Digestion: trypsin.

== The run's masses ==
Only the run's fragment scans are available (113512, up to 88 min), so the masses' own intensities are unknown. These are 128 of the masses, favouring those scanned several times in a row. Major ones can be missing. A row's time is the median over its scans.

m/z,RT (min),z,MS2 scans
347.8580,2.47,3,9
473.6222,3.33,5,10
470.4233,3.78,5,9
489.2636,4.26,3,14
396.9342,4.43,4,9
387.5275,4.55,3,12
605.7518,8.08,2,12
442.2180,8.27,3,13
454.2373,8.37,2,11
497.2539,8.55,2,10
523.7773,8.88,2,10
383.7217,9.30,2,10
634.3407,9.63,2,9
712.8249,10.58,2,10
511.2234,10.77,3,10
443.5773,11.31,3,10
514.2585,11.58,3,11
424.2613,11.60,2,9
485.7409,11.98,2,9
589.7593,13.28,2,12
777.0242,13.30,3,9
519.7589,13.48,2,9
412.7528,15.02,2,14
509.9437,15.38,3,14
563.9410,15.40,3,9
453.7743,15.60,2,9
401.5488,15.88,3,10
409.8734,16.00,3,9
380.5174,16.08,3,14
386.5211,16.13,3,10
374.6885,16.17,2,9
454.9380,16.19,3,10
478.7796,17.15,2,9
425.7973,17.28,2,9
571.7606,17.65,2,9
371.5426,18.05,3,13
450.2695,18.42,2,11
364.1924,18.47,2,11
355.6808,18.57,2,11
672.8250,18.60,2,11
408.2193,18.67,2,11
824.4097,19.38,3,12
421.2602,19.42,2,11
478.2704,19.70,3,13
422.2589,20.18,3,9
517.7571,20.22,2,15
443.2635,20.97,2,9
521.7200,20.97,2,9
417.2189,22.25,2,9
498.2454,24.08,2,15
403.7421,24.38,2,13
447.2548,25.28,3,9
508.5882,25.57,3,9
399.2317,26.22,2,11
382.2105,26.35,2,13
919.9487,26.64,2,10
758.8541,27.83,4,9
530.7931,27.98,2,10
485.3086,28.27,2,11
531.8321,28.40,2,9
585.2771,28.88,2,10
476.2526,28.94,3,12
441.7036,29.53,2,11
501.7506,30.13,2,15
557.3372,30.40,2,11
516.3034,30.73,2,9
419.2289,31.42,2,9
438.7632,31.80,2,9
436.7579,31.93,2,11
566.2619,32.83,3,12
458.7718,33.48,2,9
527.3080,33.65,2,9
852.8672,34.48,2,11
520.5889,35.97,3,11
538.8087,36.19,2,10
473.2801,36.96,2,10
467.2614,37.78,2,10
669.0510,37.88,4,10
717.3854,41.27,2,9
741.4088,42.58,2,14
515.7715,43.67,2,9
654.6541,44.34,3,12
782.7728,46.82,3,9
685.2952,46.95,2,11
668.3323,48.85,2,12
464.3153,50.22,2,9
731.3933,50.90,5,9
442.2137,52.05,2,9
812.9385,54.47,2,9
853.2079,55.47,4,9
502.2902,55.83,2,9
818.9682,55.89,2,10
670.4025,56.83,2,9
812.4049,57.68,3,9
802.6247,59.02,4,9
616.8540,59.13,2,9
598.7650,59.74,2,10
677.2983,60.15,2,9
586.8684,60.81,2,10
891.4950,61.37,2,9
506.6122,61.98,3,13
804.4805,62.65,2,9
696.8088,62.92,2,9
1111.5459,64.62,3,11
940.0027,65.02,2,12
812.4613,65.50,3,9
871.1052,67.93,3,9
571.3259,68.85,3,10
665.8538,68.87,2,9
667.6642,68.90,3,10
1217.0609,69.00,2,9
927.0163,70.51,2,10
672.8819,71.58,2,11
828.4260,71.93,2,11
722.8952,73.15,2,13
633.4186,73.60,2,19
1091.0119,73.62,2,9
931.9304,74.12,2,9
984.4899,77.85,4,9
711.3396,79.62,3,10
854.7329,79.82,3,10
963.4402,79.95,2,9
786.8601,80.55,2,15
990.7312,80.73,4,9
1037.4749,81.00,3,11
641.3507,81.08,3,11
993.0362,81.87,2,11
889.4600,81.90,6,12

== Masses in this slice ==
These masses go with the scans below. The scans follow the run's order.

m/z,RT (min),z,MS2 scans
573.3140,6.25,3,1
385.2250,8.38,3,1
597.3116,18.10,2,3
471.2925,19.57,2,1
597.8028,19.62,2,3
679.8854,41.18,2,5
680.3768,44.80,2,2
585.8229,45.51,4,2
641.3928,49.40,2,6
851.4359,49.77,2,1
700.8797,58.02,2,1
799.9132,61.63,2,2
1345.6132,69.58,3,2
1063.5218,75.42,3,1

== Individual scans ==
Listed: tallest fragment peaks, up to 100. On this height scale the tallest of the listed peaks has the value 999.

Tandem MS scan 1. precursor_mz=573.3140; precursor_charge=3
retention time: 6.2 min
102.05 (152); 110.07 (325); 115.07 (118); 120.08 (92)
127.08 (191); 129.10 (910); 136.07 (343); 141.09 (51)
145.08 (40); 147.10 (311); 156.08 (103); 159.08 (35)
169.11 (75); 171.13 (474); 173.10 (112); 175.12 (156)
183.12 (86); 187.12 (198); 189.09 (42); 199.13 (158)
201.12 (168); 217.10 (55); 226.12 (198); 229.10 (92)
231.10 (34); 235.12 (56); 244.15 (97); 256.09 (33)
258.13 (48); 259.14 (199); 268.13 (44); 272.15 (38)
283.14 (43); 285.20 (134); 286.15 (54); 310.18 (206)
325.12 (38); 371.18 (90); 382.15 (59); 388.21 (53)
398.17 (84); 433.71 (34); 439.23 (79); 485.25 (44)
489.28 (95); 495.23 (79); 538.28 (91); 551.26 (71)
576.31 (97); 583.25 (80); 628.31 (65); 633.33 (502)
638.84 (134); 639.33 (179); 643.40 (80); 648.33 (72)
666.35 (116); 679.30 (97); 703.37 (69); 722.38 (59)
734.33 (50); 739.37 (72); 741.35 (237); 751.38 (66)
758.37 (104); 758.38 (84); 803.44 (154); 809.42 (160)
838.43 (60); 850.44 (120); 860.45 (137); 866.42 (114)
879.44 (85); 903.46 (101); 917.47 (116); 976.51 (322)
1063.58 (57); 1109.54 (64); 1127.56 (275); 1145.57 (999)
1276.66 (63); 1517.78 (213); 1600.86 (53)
Interpreted peaks: 102.05 Imm-E | 136.07 Imm-Y | 310.18 y(2) | 538.28 y(4) | 638.84 y(11)^2 | 639.33 y(11)^2 M+1 | 648.33 y(5)-18 | 666.35 y(5) | 751.38 y(13)-17^2 | 809.42 y(14)^2 | 879.44 y(7) | 976.51 y(8) | 1276.66 y(11) | 1600.86 y(14)-17
Possible sequences: {"VVNKDGKPNVQVEYK selected as M+1": "80%", "other": "20%"}

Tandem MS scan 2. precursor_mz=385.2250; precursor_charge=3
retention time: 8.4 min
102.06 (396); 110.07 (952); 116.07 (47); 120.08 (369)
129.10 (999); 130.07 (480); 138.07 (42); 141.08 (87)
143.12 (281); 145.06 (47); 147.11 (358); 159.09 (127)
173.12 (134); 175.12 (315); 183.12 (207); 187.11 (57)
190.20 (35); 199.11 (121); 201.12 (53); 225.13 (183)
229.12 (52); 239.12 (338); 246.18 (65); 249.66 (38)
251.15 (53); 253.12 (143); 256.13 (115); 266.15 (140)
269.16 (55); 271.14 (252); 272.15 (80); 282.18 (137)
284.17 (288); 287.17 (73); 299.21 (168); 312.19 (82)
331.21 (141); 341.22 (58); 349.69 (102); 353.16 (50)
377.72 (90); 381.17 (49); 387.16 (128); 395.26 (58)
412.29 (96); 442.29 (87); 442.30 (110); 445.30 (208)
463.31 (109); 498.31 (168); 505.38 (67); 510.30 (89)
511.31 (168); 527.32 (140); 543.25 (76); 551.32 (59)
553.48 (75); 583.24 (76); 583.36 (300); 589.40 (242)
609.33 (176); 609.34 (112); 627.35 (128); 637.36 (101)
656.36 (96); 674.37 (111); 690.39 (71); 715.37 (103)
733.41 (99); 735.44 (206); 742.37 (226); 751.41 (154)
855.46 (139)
Interpreted peaks: 110.07 Imm-H | 147.11 y(1) | 249.66 y(4)^2 | 282.18 b(3)-17 | 299.21 b(3) | 395.26 b(4)-17 | 412.29 b(4) | 498.31 y(4) | 510.30 b(5)-17 | 527.32 b(5) | 609.34 y(5)-18 | 627.35 y(5) | 656.36 b(6) | 742.37 y(6) | 855.46 y(7)
Possible sequences: {"KAVLDELTHK": "99%"}

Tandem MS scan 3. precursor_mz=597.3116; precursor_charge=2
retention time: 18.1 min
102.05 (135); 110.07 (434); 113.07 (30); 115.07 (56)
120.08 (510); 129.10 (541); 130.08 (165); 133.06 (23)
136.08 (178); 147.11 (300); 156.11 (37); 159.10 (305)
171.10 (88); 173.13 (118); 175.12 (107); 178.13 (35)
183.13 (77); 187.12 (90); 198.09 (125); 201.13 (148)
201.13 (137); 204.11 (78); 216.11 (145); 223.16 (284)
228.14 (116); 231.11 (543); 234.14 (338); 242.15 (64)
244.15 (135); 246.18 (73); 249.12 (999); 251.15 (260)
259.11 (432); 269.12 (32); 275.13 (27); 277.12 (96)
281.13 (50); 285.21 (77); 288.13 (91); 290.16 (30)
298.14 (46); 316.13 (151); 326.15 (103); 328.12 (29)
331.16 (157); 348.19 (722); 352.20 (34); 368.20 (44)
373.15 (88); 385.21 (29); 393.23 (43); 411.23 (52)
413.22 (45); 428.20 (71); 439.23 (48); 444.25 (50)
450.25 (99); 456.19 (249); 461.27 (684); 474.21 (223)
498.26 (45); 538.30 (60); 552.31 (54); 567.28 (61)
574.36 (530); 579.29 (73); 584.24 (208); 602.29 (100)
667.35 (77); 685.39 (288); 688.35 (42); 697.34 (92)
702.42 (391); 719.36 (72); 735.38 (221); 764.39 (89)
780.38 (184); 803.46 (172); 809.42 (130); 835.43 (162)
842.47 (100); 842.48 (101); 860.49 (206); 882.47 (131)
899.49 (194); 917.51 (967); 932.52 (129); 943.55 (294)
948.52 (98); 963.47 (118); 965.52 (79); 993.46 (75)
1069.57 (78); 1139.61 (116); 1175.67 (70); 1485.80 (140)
Interpreted peaks: 102.05 a(1) | 120.08 Imm-F | 234.14 y(2) | 249.12 a(2) | 259.11 b(2)-18 | 277.12 b(2) | 331.16 y(3)-17 | 348.19 y(3) | 373.15 b(4)-18 | 393.23 y(7)-18^2 | 444.25 y(4)-17 | 450.25 y(9)-18^2 | 461.27 y(4) | 574.36 y(5) | 685.39 y(6)-17 | 702.42 y(6) | 803.46 y(7) | 842.48 y(8)-18 | 860.49 y(8) | 899.49 y(9)-18 | 917.51 y(9)
Possible sequences: {"EFGGTQIINSK": "99%"}

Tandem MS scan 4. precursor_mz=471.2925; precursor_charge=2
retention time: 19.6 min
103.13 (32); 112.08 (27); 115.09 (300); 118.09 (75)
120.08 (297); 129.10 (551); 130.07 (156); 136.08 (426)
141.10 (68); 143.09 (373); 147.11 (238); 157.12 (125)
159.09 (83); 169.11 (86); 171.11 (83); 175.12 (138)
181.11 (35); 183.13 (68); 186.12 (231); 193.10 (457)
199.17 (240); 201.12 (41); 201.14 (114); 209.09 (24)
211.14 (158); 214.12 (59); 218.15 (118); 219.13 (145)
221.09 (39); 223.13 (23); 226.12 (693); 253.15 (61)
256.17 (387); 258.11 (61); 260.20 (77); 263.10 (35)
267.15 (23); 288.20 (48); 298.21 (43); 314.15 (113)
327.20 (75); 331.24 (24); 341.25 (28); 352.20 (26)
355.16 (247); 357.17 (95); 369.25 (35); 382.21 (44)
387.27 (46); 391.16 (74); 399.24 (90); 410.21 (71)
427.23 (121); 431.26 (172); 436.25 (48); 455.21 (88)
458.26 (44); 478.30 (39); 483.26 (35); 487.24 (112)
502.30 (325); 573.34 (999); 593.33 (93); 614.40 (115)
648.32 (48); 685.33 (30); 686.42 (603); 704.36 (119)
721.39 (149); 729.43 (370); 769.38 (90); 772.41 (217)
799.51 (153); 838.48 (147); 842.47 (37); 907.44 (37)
Interpreted peaks: 115.09 a(2) | 256.17 b(3) | 260.20 y(2) | 298.21 internal ALL | 341.25 a(4) | 369.25 b(4) | 431.26 y(4) | 502.30 y(5) | 573.34 y(6) | 686.42 y(7) | 799.51 y(8)
Possible sequences: {"AALLAAGNIK": "99%"}

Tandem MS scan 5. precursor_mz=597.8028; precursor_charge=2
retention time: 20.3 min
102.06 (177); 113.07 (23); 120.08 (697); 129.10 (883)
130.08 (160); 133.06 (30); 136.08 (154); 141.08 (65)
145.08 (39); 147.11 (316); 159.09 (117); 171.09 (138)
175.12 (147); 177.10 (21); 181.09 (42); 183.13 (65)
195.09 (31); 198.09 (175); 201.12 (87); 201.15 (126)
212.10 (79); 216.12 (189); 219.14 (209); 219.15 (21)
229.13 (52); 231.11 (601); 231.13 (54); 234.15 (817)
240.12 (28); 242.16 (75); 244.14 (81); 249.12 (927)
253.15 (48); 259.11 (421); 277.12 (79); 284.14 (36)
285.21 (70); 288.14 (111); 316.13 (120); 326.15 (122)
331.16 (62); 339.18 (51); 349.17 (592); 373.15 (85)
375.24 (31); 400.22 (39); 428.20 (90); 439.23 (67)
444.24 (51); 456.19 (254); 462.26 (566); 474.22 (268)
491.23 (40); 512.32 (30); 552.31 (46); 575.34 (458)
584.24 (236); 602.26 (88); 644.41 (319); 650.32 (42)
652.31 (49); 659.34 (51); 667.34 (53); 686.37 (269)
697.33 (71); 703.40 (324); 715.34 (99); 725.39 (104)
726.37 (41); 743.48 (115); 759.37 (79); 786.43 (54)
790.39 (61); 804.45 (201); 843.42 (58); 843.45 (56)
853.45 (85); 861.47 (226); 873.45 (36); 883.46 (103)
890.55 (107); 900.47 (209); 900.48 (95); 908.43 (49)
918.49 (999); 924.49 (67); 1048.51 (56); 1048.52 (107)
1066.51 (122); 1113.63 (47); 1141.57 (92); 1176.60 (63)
Compared with scan 3, this peptide measures about 0.98 Da heavier. Shared peaks include that scan's b(2) and y(2). Moved by the same mass: that scan's y(3) to 349.17, y(4) to 462.26, y(5) to 575.34, y(6) to 703.40, y(7) to 804.45.
Interpreted peaks: 102.06 a(1) | 120.08 Imm-F | 234.15 y(2) | 249.12 a(2) | 259.11 b(2)-18 | 277.12 b(2) | 316.13 b(3)-18 | 331.16 y(3)-18 | 349.17 y(3) | 373.15 b(4)-18 | 400.22 internal GTQI | 444.24 y(4)-18 | 462.26 y(4) | 575.34 y(5) | 602.26 b(6)-18 | 686.37 y(6)-17 | 703.40 y(6) | 715.34 b(7)-18 | 786.43 y(7)-18 | 804.45 y(7) | 861.47 y(8) | 900.48 y(9)-18 | 918.49 y(9)
Possible sequences: {"EFGGTQIIN(deam)SK": "99%"}

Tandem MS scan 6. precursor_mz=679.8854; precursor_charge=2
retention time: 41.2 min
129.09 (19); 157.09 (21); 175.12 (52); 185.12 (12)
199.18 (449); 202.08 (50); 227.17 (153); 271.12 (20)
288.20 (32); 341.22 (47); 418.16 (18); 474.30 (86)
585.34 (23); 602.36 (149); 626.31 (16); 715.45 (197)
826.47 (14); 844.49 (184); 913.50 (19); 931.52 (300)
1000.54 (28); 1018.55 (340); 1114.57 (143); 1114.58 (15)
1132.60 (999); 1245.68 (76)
Interpreted peaks: 175.12 y(1) | 199.18 a(2) | 202.08 internal NS | 227.17 b(2) | 288.20 y(2) | 341.22 b(3) | 418.16 internal NSSE | 474.30 y(4) | 585.34 y(5)-17 | 602.36 y(5) | 626.31 b(6)-18 | 715.45 y(6) | 844.49 y(7) | 913.50 y(8)-18 | 931.52 y(8) | 1000.54 y(9)-18 | 1018.55 y(9) | 1114.58 y(10)-18 | 1132.60 y(10) | 1245.68 y(11)
Possible sequences: {"IINSSEIQSVLR": "99%"}

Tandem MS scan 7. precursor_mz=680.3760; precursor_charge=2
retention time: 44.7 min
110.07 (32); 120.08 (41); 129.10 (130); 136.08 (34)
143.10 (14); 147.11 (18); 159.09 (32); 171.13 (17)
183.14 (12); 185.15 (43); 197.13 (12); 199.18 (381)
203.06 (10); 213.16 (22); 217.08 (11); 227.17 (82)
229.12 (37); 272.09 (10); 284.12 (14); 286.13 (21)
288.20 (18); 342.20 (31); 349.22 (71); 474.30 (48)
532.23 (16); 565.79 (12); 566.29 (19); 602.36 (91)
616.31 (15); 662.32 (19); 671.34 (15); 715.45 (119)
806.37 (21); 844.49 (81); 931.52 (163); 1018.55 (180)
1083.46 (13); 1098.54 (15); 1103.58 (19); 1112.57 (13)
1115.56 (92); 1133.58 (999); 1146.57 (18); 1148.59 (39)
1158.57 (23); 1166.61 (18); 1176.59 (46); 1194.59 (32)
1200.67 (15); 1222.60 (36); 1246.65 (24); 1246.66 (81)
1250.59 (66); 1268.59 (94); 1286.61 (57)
Against scan 6, this peptide measures about 0.98 Da heavier. The peaks in common include that scan's b(2), y(2), y(4), y(5), y(6), y(7), y(8) and y(9). Moved by the same mass: that scan's b(3) to 342.20, y(10) to 1133.58, y(11) to 1246.66.
Interpreted peaks: 199.18 a(2) | 203.06 internal N(deam)S | 213.16 internal VL | 217.08 internal SE | 227.17 b(2) | 288.20 y(2) | 342.20 b(3) | 349.22 y(6)-18^2 | 474.30 y(4) | 602.36 y(5) | 715.45 y(6) | 844.49 y(7) | 931.52 y(8) | 1018.55 y(9) | 1115.56 y(10)-18 | 1133.58 y(10) | 1246.66 y(11)
Possible sequences: {"IIN(deam)SSEIQSVLR": "99%"}

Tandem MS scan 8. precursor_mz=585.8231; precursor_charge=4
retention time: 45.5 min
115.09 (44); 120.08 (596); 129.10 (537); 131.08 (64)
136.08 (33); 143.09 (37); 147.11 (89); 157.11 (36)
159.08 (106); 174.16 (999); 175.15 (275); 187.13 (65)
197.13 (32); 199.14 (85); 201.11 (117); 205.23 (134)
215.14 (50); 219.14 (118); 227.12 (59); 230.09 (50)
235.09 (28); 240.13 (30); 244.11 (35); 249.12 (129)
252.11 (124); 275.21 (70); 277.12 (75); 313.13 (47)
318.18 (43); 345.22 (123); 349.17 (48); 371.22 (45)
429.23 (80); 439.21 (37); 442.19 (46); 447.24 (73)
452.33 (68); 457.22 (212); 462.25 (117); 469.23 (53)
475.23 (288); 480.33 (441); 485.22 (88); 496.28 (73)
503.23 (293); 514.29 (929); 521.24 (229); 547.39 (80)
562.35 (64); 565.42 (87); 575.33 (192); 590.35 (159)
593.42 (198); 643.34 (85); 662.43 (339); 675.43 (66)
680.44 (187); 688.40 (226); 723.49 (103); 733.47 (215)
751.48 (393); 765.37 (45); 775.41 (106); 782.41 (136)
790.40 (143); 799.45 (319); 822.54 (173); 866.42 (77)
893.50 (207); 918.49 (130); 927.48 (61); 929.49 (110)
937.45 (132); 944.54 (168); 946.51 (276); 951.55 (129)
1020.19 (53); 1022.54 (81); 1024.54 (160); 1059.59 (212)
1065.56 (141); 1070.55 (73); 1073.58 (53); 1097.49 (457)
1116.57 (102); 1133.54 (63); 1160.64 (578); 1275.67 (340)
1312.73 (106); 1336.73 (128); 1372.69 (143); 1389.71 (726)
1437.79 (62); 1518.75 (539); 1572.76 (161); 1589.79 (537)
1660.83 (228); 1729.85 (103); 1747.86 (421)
Interpreted peaks: 120.08 Imm-F | 197.13 internal TI-18 | 215.14 internal TI | 452.33 a(4) | 469.23 internal PEEL | 480.33 b(4) | 565.42 a(5) | 593.42 b(5) | 662.43 b(6)-18 | 680.44 b(6) | 723.49 a(7) | 733.47 b(7)-18 | 751.48 b(7) | 782.41 y(6)-17 | 799.45 y(6) | 929.49 y(7)-17 | 946.51 y(7) | 951.55 b(9) | 1059.59 y(8) | 1160.64 y(9) | 1275.67 y(10) | 1372.69 y(11)-17 | 1389.71 y(11) | 1518.75 y(12) | 1572.76 y(13)-17 | 1589.79 y(13) | 1660.83 y(14) | 1729.85 y(15)-18 | 1747.86 y(15)
Possible sequences: {"RPLLISAAENDTIFPEELRR": "99%"}

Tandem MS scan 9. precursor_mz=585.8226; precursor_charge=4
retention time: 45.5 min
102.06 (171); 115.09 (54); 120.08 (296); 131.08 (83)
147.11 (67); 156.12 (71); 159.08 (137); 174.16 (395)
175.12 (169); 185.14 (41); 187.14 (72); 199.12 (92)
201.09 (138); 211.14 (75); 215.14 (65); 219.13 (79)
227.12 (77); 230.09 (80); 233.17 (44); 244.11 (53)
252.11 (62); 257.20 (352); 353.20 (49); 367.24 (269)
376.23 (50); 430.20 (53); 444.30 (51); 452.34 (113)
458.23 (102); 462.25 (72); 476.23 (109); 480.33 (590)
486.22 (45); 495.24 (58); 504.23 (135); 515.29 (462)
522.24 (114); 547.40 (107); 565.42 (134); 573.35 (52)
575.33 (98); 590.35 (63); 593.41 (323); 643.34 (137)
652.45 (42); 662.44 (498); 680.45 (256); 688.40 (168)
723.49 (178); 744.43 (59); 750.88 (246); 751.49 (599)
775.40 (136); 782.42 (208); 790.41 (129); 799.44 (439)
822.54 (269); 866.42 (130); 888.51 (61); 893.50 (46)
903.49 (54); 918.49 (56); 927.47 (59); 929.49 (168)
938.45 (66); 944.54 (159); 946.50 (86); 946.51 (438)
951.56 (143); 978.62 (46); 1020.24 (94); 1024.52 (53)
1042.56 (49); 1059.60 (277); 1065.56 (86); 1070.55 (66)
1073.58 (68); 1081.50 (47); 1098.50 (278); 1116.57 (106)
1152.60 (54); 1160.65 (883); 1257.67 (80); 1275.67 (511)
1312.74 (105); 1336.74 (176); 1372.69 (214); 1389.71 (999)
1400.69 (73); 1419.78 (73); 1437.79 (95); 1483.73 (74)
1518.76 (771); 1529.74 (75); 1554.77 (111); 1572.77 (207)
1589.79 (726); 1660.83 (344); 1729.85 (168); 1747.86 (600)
The same precursor as scan 8 and at about the same time. The peaks in common include scan 8's y(8), y(9), y(10), y(11), y(12), y(13), y(14) and y(15).
Interpreted peaks: 102.06 Imm-E | 120.08 Imm-F | 187.14 internal TI-28 | 211.14 internal PL | 215.14 internal TI | 444.30 y(3) | 452.34 a(4) | 480.33 b(4) | 565.42 a(5) | 573.35 y(4) | 593.41 b(5) | 652.45 a(6) | 662.44 b(6)-18 | 680.45 b(6) | 723.49 a(7) | 750.88 y(12)-18^2 | 751.49 b(7) | 782.42 y(6)-17 | 799.44 y(6) | 929.49 y(7)-17 | 946.51 y(7) | 951.56 b(9) | 1042.56 y(8)-17 | 1059.60 y(8) | 1160.65 y(9) | 1257.67 y(10)-18 | 1275.67 y(10) | 1372.69 y(11)-17 | 1389.71 y(11) | 1518.76 y(12) | 1572.77 y(13)-17 | 1589.79 y(13) | 1660.83 y(14) | 1729.85 y(15)-18 | 1747.86 y(15)
Possible sequences: {"RPLLISAAENDTIFPEELRR": "99%"}

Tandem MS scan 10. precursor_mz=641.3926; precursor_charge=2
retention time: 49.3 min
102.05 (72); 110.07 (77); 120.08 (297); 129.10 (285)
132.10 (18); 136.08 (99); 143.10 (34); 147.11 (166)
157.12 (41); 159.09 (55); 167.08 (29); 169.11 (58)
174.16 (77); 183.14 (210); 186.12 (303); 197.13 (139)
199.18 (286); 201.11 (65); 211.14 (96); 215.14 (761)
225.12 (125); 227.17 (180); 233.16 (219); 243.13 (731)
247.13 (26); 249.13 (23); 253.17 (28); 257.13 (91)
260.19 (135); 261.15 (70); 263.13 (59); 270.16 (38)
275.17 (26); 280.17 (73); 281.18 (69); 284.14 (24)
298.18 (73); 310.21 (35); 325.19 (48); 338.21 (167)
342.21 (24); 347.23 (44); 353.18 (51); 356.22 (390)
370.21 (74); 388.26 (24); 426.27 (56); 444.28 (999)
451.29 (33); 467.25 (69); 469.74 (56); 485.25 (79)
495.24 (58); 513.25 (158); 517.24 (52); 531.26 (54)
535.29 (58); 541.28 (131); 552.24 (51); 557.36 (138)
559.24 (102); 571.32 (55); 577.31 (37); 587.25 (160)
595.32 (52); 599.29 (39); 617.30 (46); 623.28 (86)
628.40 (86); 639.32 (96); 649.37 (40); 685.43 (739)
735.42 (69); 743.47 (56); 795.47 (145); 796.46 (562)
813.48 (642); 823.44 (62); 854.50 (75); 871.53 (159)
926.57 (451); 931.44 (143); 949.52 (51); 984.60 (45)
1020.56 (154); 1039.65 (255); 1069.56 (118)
Interpreted peaks: 102.05 a(1) | 147.11 y(1) | 211.14 internal LP | 215.14 a(2) | 225.12 b(2)-18 | 243.13 b(2) | 260.19 y(2) | 280.17 internal LPS-18 | 298.18 internal LPS | 338.21 b(3)-18 | 347.23 y(3) | 356.22 b(3) | 370.21 internal IQGA | 426.27 y(4)-18 | 444.28 y(4) | 451.29 b(4)-18 | 557.36 y(5) | 685.43 y(7) | 795.47 y(8)-18 | 796.46 y(8)-17 | 813.48 y(8) | 926.57 y(9) | 1039.65 y(10)
Possible sequences: {"EILIQGALPSIK": "99%"}

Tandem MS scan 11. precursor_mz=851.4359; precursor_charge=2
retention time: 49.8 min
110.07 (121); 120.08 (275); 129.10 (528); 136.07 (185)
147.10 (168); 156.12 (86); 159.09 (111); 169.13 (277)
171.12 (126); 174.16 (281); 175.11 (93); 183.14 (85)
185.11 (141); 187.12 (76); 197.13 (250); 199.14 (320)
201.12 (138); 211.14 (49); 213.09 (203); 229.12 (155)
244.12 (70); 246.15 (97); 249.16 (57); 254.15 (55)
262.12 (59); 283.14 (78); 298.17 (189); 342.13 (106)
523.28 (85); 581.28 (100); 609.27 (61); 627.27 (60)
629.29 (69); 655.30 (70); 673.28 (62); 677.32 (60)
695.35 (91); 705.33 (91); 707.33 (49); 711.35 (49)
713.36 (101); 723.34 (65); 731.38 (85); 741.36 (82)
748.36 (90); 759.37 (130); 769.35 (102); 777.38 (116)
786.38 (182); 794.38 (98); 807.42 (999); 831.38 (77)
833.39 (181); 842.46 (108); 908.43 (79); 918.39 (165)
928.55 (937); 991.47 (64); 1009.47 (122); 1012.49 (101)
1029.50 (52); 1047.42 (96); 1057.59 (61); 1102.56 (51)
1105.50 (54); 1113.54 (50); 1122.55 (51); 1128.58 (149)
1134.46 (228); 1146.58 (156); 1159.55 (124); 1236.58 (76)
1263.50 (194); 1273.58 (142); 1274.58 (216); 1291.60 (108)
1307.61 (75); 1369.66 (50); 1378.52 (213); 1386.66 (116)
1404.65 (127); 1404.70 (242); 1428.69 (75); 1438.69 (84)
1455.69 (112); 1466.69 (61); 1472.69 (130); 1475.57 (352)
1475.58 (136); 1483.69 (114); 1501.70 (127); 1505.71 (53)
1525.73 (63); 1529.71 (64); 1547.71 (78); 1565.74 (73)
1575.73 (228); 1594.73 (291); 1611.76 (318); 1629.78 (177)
Interpreted peaks: 110.07 Imm-H | 120.08 Imm-F | 136.07 Imm-Y | 197.13 b(2) | 229.12 y(2)-17 | 298.17 b(3) | 523.28 b(10)^2 | 777.38 b(14)-17^2 | 794.38 y(6) | 908.43 y(7) | 991.47 y(8)-18 | 1009.47 y(8) | 1122.55 y(9) | 1128.58 b(11)-18 | 1146.58 b(11) | 1236.58 y(10) | 1386.66 y(12)-18 | 1404.70 y(12) | 1438.69 b(13)-18 | 1505.71 y(13)
Possible sequences: {"VPTPANITNHTYFNL": "99%"}

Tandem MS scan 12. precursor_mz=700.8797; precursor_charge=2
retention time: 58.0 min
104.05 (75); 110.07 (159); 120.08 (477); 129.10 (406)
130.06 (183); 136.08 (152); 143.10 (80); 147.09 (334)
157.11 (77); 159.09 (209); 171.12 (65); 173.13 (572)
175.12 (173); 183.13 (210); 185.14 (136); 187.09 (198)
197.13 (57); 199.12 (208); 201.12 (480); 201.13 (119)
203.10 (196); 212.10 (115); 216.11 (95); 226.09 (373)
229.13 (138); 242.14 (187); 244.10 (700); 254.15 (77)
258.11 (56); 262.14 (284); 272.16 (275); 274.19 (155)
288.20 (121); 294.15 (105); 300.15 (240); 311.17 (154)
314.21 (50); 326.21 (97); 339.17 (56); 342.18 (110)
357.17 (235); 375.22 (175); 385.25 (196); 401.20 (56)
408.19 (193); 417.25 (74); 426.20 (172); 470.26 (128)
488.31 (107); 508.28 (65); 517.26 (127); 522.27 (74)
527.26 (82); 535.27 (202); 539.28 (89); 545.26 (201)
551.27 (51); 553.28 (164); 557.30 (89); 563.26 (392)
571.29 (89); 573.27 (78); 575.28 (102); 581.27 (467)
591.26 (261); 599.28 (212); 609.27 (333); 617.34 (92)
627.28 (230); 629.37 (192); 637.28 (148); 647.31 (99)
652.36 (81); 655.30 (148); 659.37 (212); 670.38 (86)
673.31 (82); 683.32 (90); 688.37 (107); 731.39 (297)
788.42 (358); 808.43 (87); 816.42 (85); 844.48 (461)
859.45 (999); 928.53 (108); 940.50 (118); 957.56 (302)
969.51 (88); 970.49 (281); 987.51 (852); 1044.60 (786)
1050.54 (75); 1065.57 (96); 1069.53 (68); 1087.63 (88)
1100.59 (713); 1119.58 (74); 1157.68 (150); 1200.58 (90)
Interpreted peaks: 262.14 y(2) | 339.17 b(3)-18 | 357.17 b(3) | 375.22 y(3) | 426.20 b(4)-18 | 488.31 y(4) | 539.28 b(5)-18 | 557.30 b(5) | 617.34 y(5) | 652.36 b(6)-18 | 670.38 b(6) | 731.39 y(6) | 844.48 y(7) | 957.56 y(8) | 1044.60 y(9) | 1157.68 y(10)
Possible sequences: {"ENISLLNEIIDK": "90%"}

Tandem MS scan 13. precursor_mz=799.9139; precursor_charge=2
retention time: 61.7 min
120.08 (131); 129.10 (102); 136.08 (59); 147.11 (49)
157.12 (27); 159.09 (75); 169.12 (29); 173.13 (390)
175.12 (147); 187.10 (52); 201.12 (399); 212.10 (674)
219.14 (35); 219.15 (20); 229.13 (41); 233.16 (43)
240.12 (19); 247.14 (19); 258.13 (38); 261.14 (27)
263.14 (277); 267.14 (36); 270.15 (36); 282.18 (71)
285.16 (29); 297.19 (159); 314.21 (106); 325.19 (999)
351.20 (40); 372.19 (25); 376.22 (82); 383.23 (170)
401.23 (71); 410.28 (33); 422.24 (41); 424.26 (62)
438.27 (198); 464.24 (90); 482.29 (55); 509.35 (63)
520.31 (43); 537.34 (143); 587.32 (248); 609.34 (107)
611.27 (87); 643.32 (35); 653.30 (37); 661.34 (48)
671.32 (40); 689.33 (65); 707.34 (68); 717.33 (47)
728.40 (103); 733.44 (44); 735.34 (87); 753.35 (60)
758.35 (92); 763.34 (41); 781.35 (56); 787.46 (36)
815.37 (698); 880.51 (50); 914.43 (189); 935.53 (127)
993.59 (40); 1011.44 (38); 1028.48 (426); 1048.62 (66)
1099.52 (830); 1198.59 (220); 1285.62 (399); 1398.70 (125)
Interpreted peaks: 120.08 Imm-F | 173.13 a(2) | 175.12 y(1) | 201.12 b(2) | 314.21 b(3) | 372.19 internal SVAN | 383.23 b(4)-18 | 482.29 b(5)-18 | 611.27 y(5) | 758.35 y(6) | 815.37 y(7) | 914.43 y(8) | 1028.48 y(9) | 1099.52 y(10) | 1198.59 y(11) | 1285.62 y(12) | 1398.70 y(13)
Possible sequences: {"SILSVANVGFFSSDR": "99%"}

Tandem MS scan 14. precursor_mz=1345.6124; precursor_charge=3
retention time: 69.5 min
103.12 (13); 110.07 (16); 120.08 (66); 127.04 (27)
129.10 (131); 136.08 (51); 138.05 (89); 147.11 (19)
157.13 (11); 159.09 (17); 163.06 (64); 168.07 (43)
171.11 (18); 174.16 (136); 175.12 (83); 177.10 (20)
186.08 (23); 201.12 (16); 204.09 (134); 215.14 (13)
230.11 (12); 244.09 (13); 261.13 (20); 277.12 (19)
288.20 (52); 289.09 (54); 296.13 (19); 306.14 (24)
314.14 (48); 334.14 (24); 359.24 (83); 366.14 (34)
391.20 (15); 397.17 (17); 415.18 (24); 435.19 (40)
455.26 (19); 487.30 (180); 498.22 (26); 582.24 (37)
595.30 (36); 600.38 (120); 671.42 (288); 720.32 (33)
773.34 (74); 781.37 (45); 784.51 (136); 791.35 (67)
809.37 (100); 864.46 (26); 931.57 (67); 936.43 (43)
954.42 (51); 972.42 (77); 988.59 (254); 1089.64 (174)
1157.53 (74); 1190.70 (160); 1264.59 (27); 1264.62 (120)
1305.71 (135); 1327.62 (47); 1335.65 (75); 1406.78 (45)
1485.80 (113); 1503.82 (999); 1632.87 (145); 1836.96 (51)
Interpreted peaks: 120.08 Imm-F | 136.08 Imm-Y | 175.12 y(1) | 215.14 internal LT | 244.09 internal EN | 261.13 internal M(ox)L | 277.12 internal FE | 288.20 y(2) | 296.13 internal PTD-18 | 306.14 internal TGF | 314.14 internal PTD | 334.14 b(3)-18 | 359.24 y(3) | 391.20 internal NLY | 415.18 internal PTDT | 435.19 b(4)-18 | 487.30 y(4) | 582.24 b(5) | 600.38 y(5) | 671.42 y(6) | 781.37 a(7) | 784.51 y(7) | 791.35 b(7)-18 | 809.37 b(7) | 931.57 y(8) | 954.42 b(8)-18 | 972.42 b(8) | 988.59 y(9) | 1089.64 y(10) | 1157.53 b(10) | 1190.70 y(11) | 1305.71 y(12) | 1406.78 y(13) | 1485.80 y(14)-18 | 1503.82 y(14) | 1632.87 y(15) | 1836.96 y(17)
Possible sequences: {"YSTTENLYNADESSM(ox)DM(ox)LTGFEPTDTTGFIAIQAIR": "99%"}

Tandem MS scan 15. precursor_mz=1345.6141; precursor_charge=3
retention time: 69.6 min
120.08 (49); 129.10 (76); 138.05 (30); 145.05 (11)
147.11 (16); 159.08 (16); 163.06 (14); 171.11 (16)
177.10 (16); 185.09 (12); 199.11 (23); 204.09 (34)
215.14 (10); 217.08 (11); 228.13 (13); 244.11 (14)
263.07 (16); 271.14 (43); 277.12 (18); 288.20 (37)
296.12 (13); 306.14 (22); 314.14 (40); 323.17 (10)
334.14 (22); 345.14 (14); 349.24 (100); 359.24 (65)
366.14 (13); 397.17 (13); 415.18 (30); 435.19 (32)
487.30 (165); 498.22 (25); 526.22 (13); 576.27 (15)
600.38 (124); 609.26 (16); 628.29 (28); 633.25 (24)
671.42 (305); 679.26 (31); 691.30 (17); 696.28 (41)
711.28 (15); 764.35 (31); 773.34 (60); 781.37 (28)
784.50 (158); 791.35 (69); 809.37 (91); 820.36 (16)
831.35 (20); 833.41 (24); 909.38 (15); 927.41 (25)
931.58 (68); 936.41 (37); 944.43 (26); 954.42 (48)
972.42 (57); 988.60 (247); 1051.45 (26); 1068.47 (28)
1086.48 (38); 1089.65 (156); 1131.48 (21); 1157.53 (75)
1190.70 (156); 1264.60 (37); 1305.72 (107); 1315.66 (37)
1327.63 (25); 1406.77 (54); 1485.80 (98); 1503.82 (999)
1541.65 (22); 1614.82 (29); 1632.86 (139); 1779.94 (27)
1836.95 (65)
The same precursor as scan 14 and at about the same time. Shared peaks include that scan's y(9), y(10), y(11), y(12), y(13), y(14), y(15) and y(17).
Interpreted peaks: 120.08 Imm-F | 171.11 internal PT-28 | 199.11 internal PT | 215.14 internal LT | 217.08 internal ES | 228.13 internal NL | 263.07 internal M(ox)D | 277.12 internal FE | 288.20 y(2) | 296.12 internal PTD-18 | 306.14 internal TGF | 314.14 internal PTD | 334.14 b(3)-18 | 345.14 internal TEN | 359.24 y(3) | 415.18 internal PTDT | 435.19 b(4)-18 | 487.30 y(4) | 600.38 y(5) | 671.42 y(6) | 679.26 b(6)-17 | 696.28 b(6) | 781.37 a(7) | 784.50 y(7) | 791.35 b(7)-18 | 809.37 b(7) | 931.58 y(8) | 944.43 a(8) | 954.42 b(8)-18 | 972.42 b(8) | 988.60 y(9) | 1068.47 b(9)-18 | 1086.48 b(9) | 1089.65 y(10) | 1190.70 y(11) | 1305.72 y(12) | 1406.77 y(13) | 1485.80 y(14)-18 | 1503.82 y(14) | 1614.82 y(15)-18 | 1632.86 y(15) | 1779.94 y(16) | 1836.95 y(17)
Possible sequences: {"YSTTENLYNADESSM(ox)DM(ox)LTGFEPTDTTGFIAIQAIR": "99%"}

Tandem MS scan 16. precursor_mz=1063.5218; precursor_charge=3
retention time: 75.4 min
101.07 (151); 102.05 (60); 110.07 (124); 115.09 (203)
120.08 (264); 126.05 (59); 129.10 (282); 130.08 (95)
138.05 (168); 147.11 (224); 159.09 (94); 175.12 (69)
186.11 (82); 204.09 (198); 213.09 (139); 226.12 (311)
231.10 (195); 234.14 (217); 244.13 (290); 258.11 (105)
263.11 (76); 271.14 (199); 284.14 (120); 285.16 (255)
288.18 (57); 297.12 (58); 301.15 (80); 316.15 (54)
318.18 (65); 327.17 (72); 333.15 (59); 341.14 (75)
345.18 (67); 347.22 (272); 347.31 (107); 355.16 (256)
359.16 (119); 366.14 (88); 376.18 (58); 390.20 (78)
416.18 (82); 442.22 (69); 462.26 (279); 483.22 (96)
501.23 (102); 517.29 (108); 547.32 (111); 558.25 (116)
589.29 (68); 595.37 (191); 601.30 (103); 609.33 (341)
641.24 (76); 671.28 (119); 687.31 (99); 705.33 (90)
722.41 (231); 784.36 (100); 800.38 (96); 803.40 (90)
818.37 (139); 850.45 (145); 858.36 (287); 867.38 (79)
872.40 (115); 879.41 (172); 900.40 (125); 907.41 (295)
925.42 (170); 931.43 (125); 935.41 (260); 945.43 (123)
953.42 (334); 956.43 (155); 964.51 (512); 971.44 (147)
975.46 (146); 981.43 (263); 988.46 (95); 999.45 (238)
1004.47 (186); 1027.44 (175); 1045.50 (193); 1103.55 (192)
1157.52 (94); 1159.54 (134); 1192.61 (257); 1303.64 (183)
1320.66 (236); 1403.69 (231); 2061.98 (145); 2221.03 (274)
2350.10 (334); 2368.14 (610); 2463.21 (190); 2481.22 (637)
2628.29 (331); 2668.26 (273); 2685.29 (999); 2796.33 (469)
Interpreted peaks: 101.07 Imm-Q | 110.07 Imm-H | 115.09 a(2) | 120.08 Imm-F | 213.09 internal TE-18 | 226.12 b(3)-18 | 231.10 internal TE | 234.14 y(2) | 244.13 b(3) | 258.11 internal EQ | 316.15 internal DLS | 318.18 internal GFL | 333.15 internal QGF | 341.14 internal TEQ-18 | 355.16 b(4)-18 | 359.16 internal TEQ | 376.18 internal LFD | 462.26 y(4) | 483.22 b(5)-18 | 501.23 b(5) | 558.25 b(6) | 609.33 y(5) | 687.31 b(7)-18 | 705.33 b(7) | 722.41 y(6) | 800.38 b(8)-18 | 818.37 b(15)^2 | 964.51 y(8) | 975.46 y(16)^2 | 988.46 b(18)-18^2 | 1159.54 b(21)-18^2 | 1192.61 y(10) | 1303.64 y(11)-18 | 2221.03 y(19) | 2350.10 y(20)-18 | 2368.14 y(20) | 2463.21 y(21)-18 | 2481.22 y(21) | 2628.29 y(22) | 2668.26 y(23)-17 | 2685.29 y(23) | 2796.33 y(24)-17
Possible sequences: {"AATEQGFLFVDGHDFTQEEVNQLFDLSK selected as M+3": "90%"}

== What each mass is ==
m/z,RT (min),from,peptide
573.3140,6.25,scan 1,VVNKDGKPNVQVEYK selected as M+1 (uncertain)
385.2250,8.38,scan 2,KAVLDELTHK
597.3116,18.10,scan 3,EFGGTQIINSK
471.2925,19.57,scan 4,AALLAAGNIK
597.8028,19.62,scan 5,EFGGTQIIN(deam)SK
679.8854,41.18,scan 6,IINSSEIQSVLR
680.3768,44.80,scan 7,IIN(deam)SSEIQSVLR
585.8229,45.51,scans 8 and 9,RPLLISAAENDTIFPEELRR
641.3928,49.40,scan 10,EILIQGALPSIK
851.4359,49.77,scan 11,VPTPANITNHTYFNL
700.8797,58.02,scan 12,ENISLLNEIIDK
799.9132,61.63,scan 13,SILSVANVGFFSSDR
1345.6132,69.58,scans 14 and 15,YSTTENLYNADESSM(ox)DM(ox)LTGFEPTDTTGFIAIQAIR
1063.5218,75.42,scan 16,AATEQGFLFVDGHDFTQEEVNQLFDLSK selected as M+3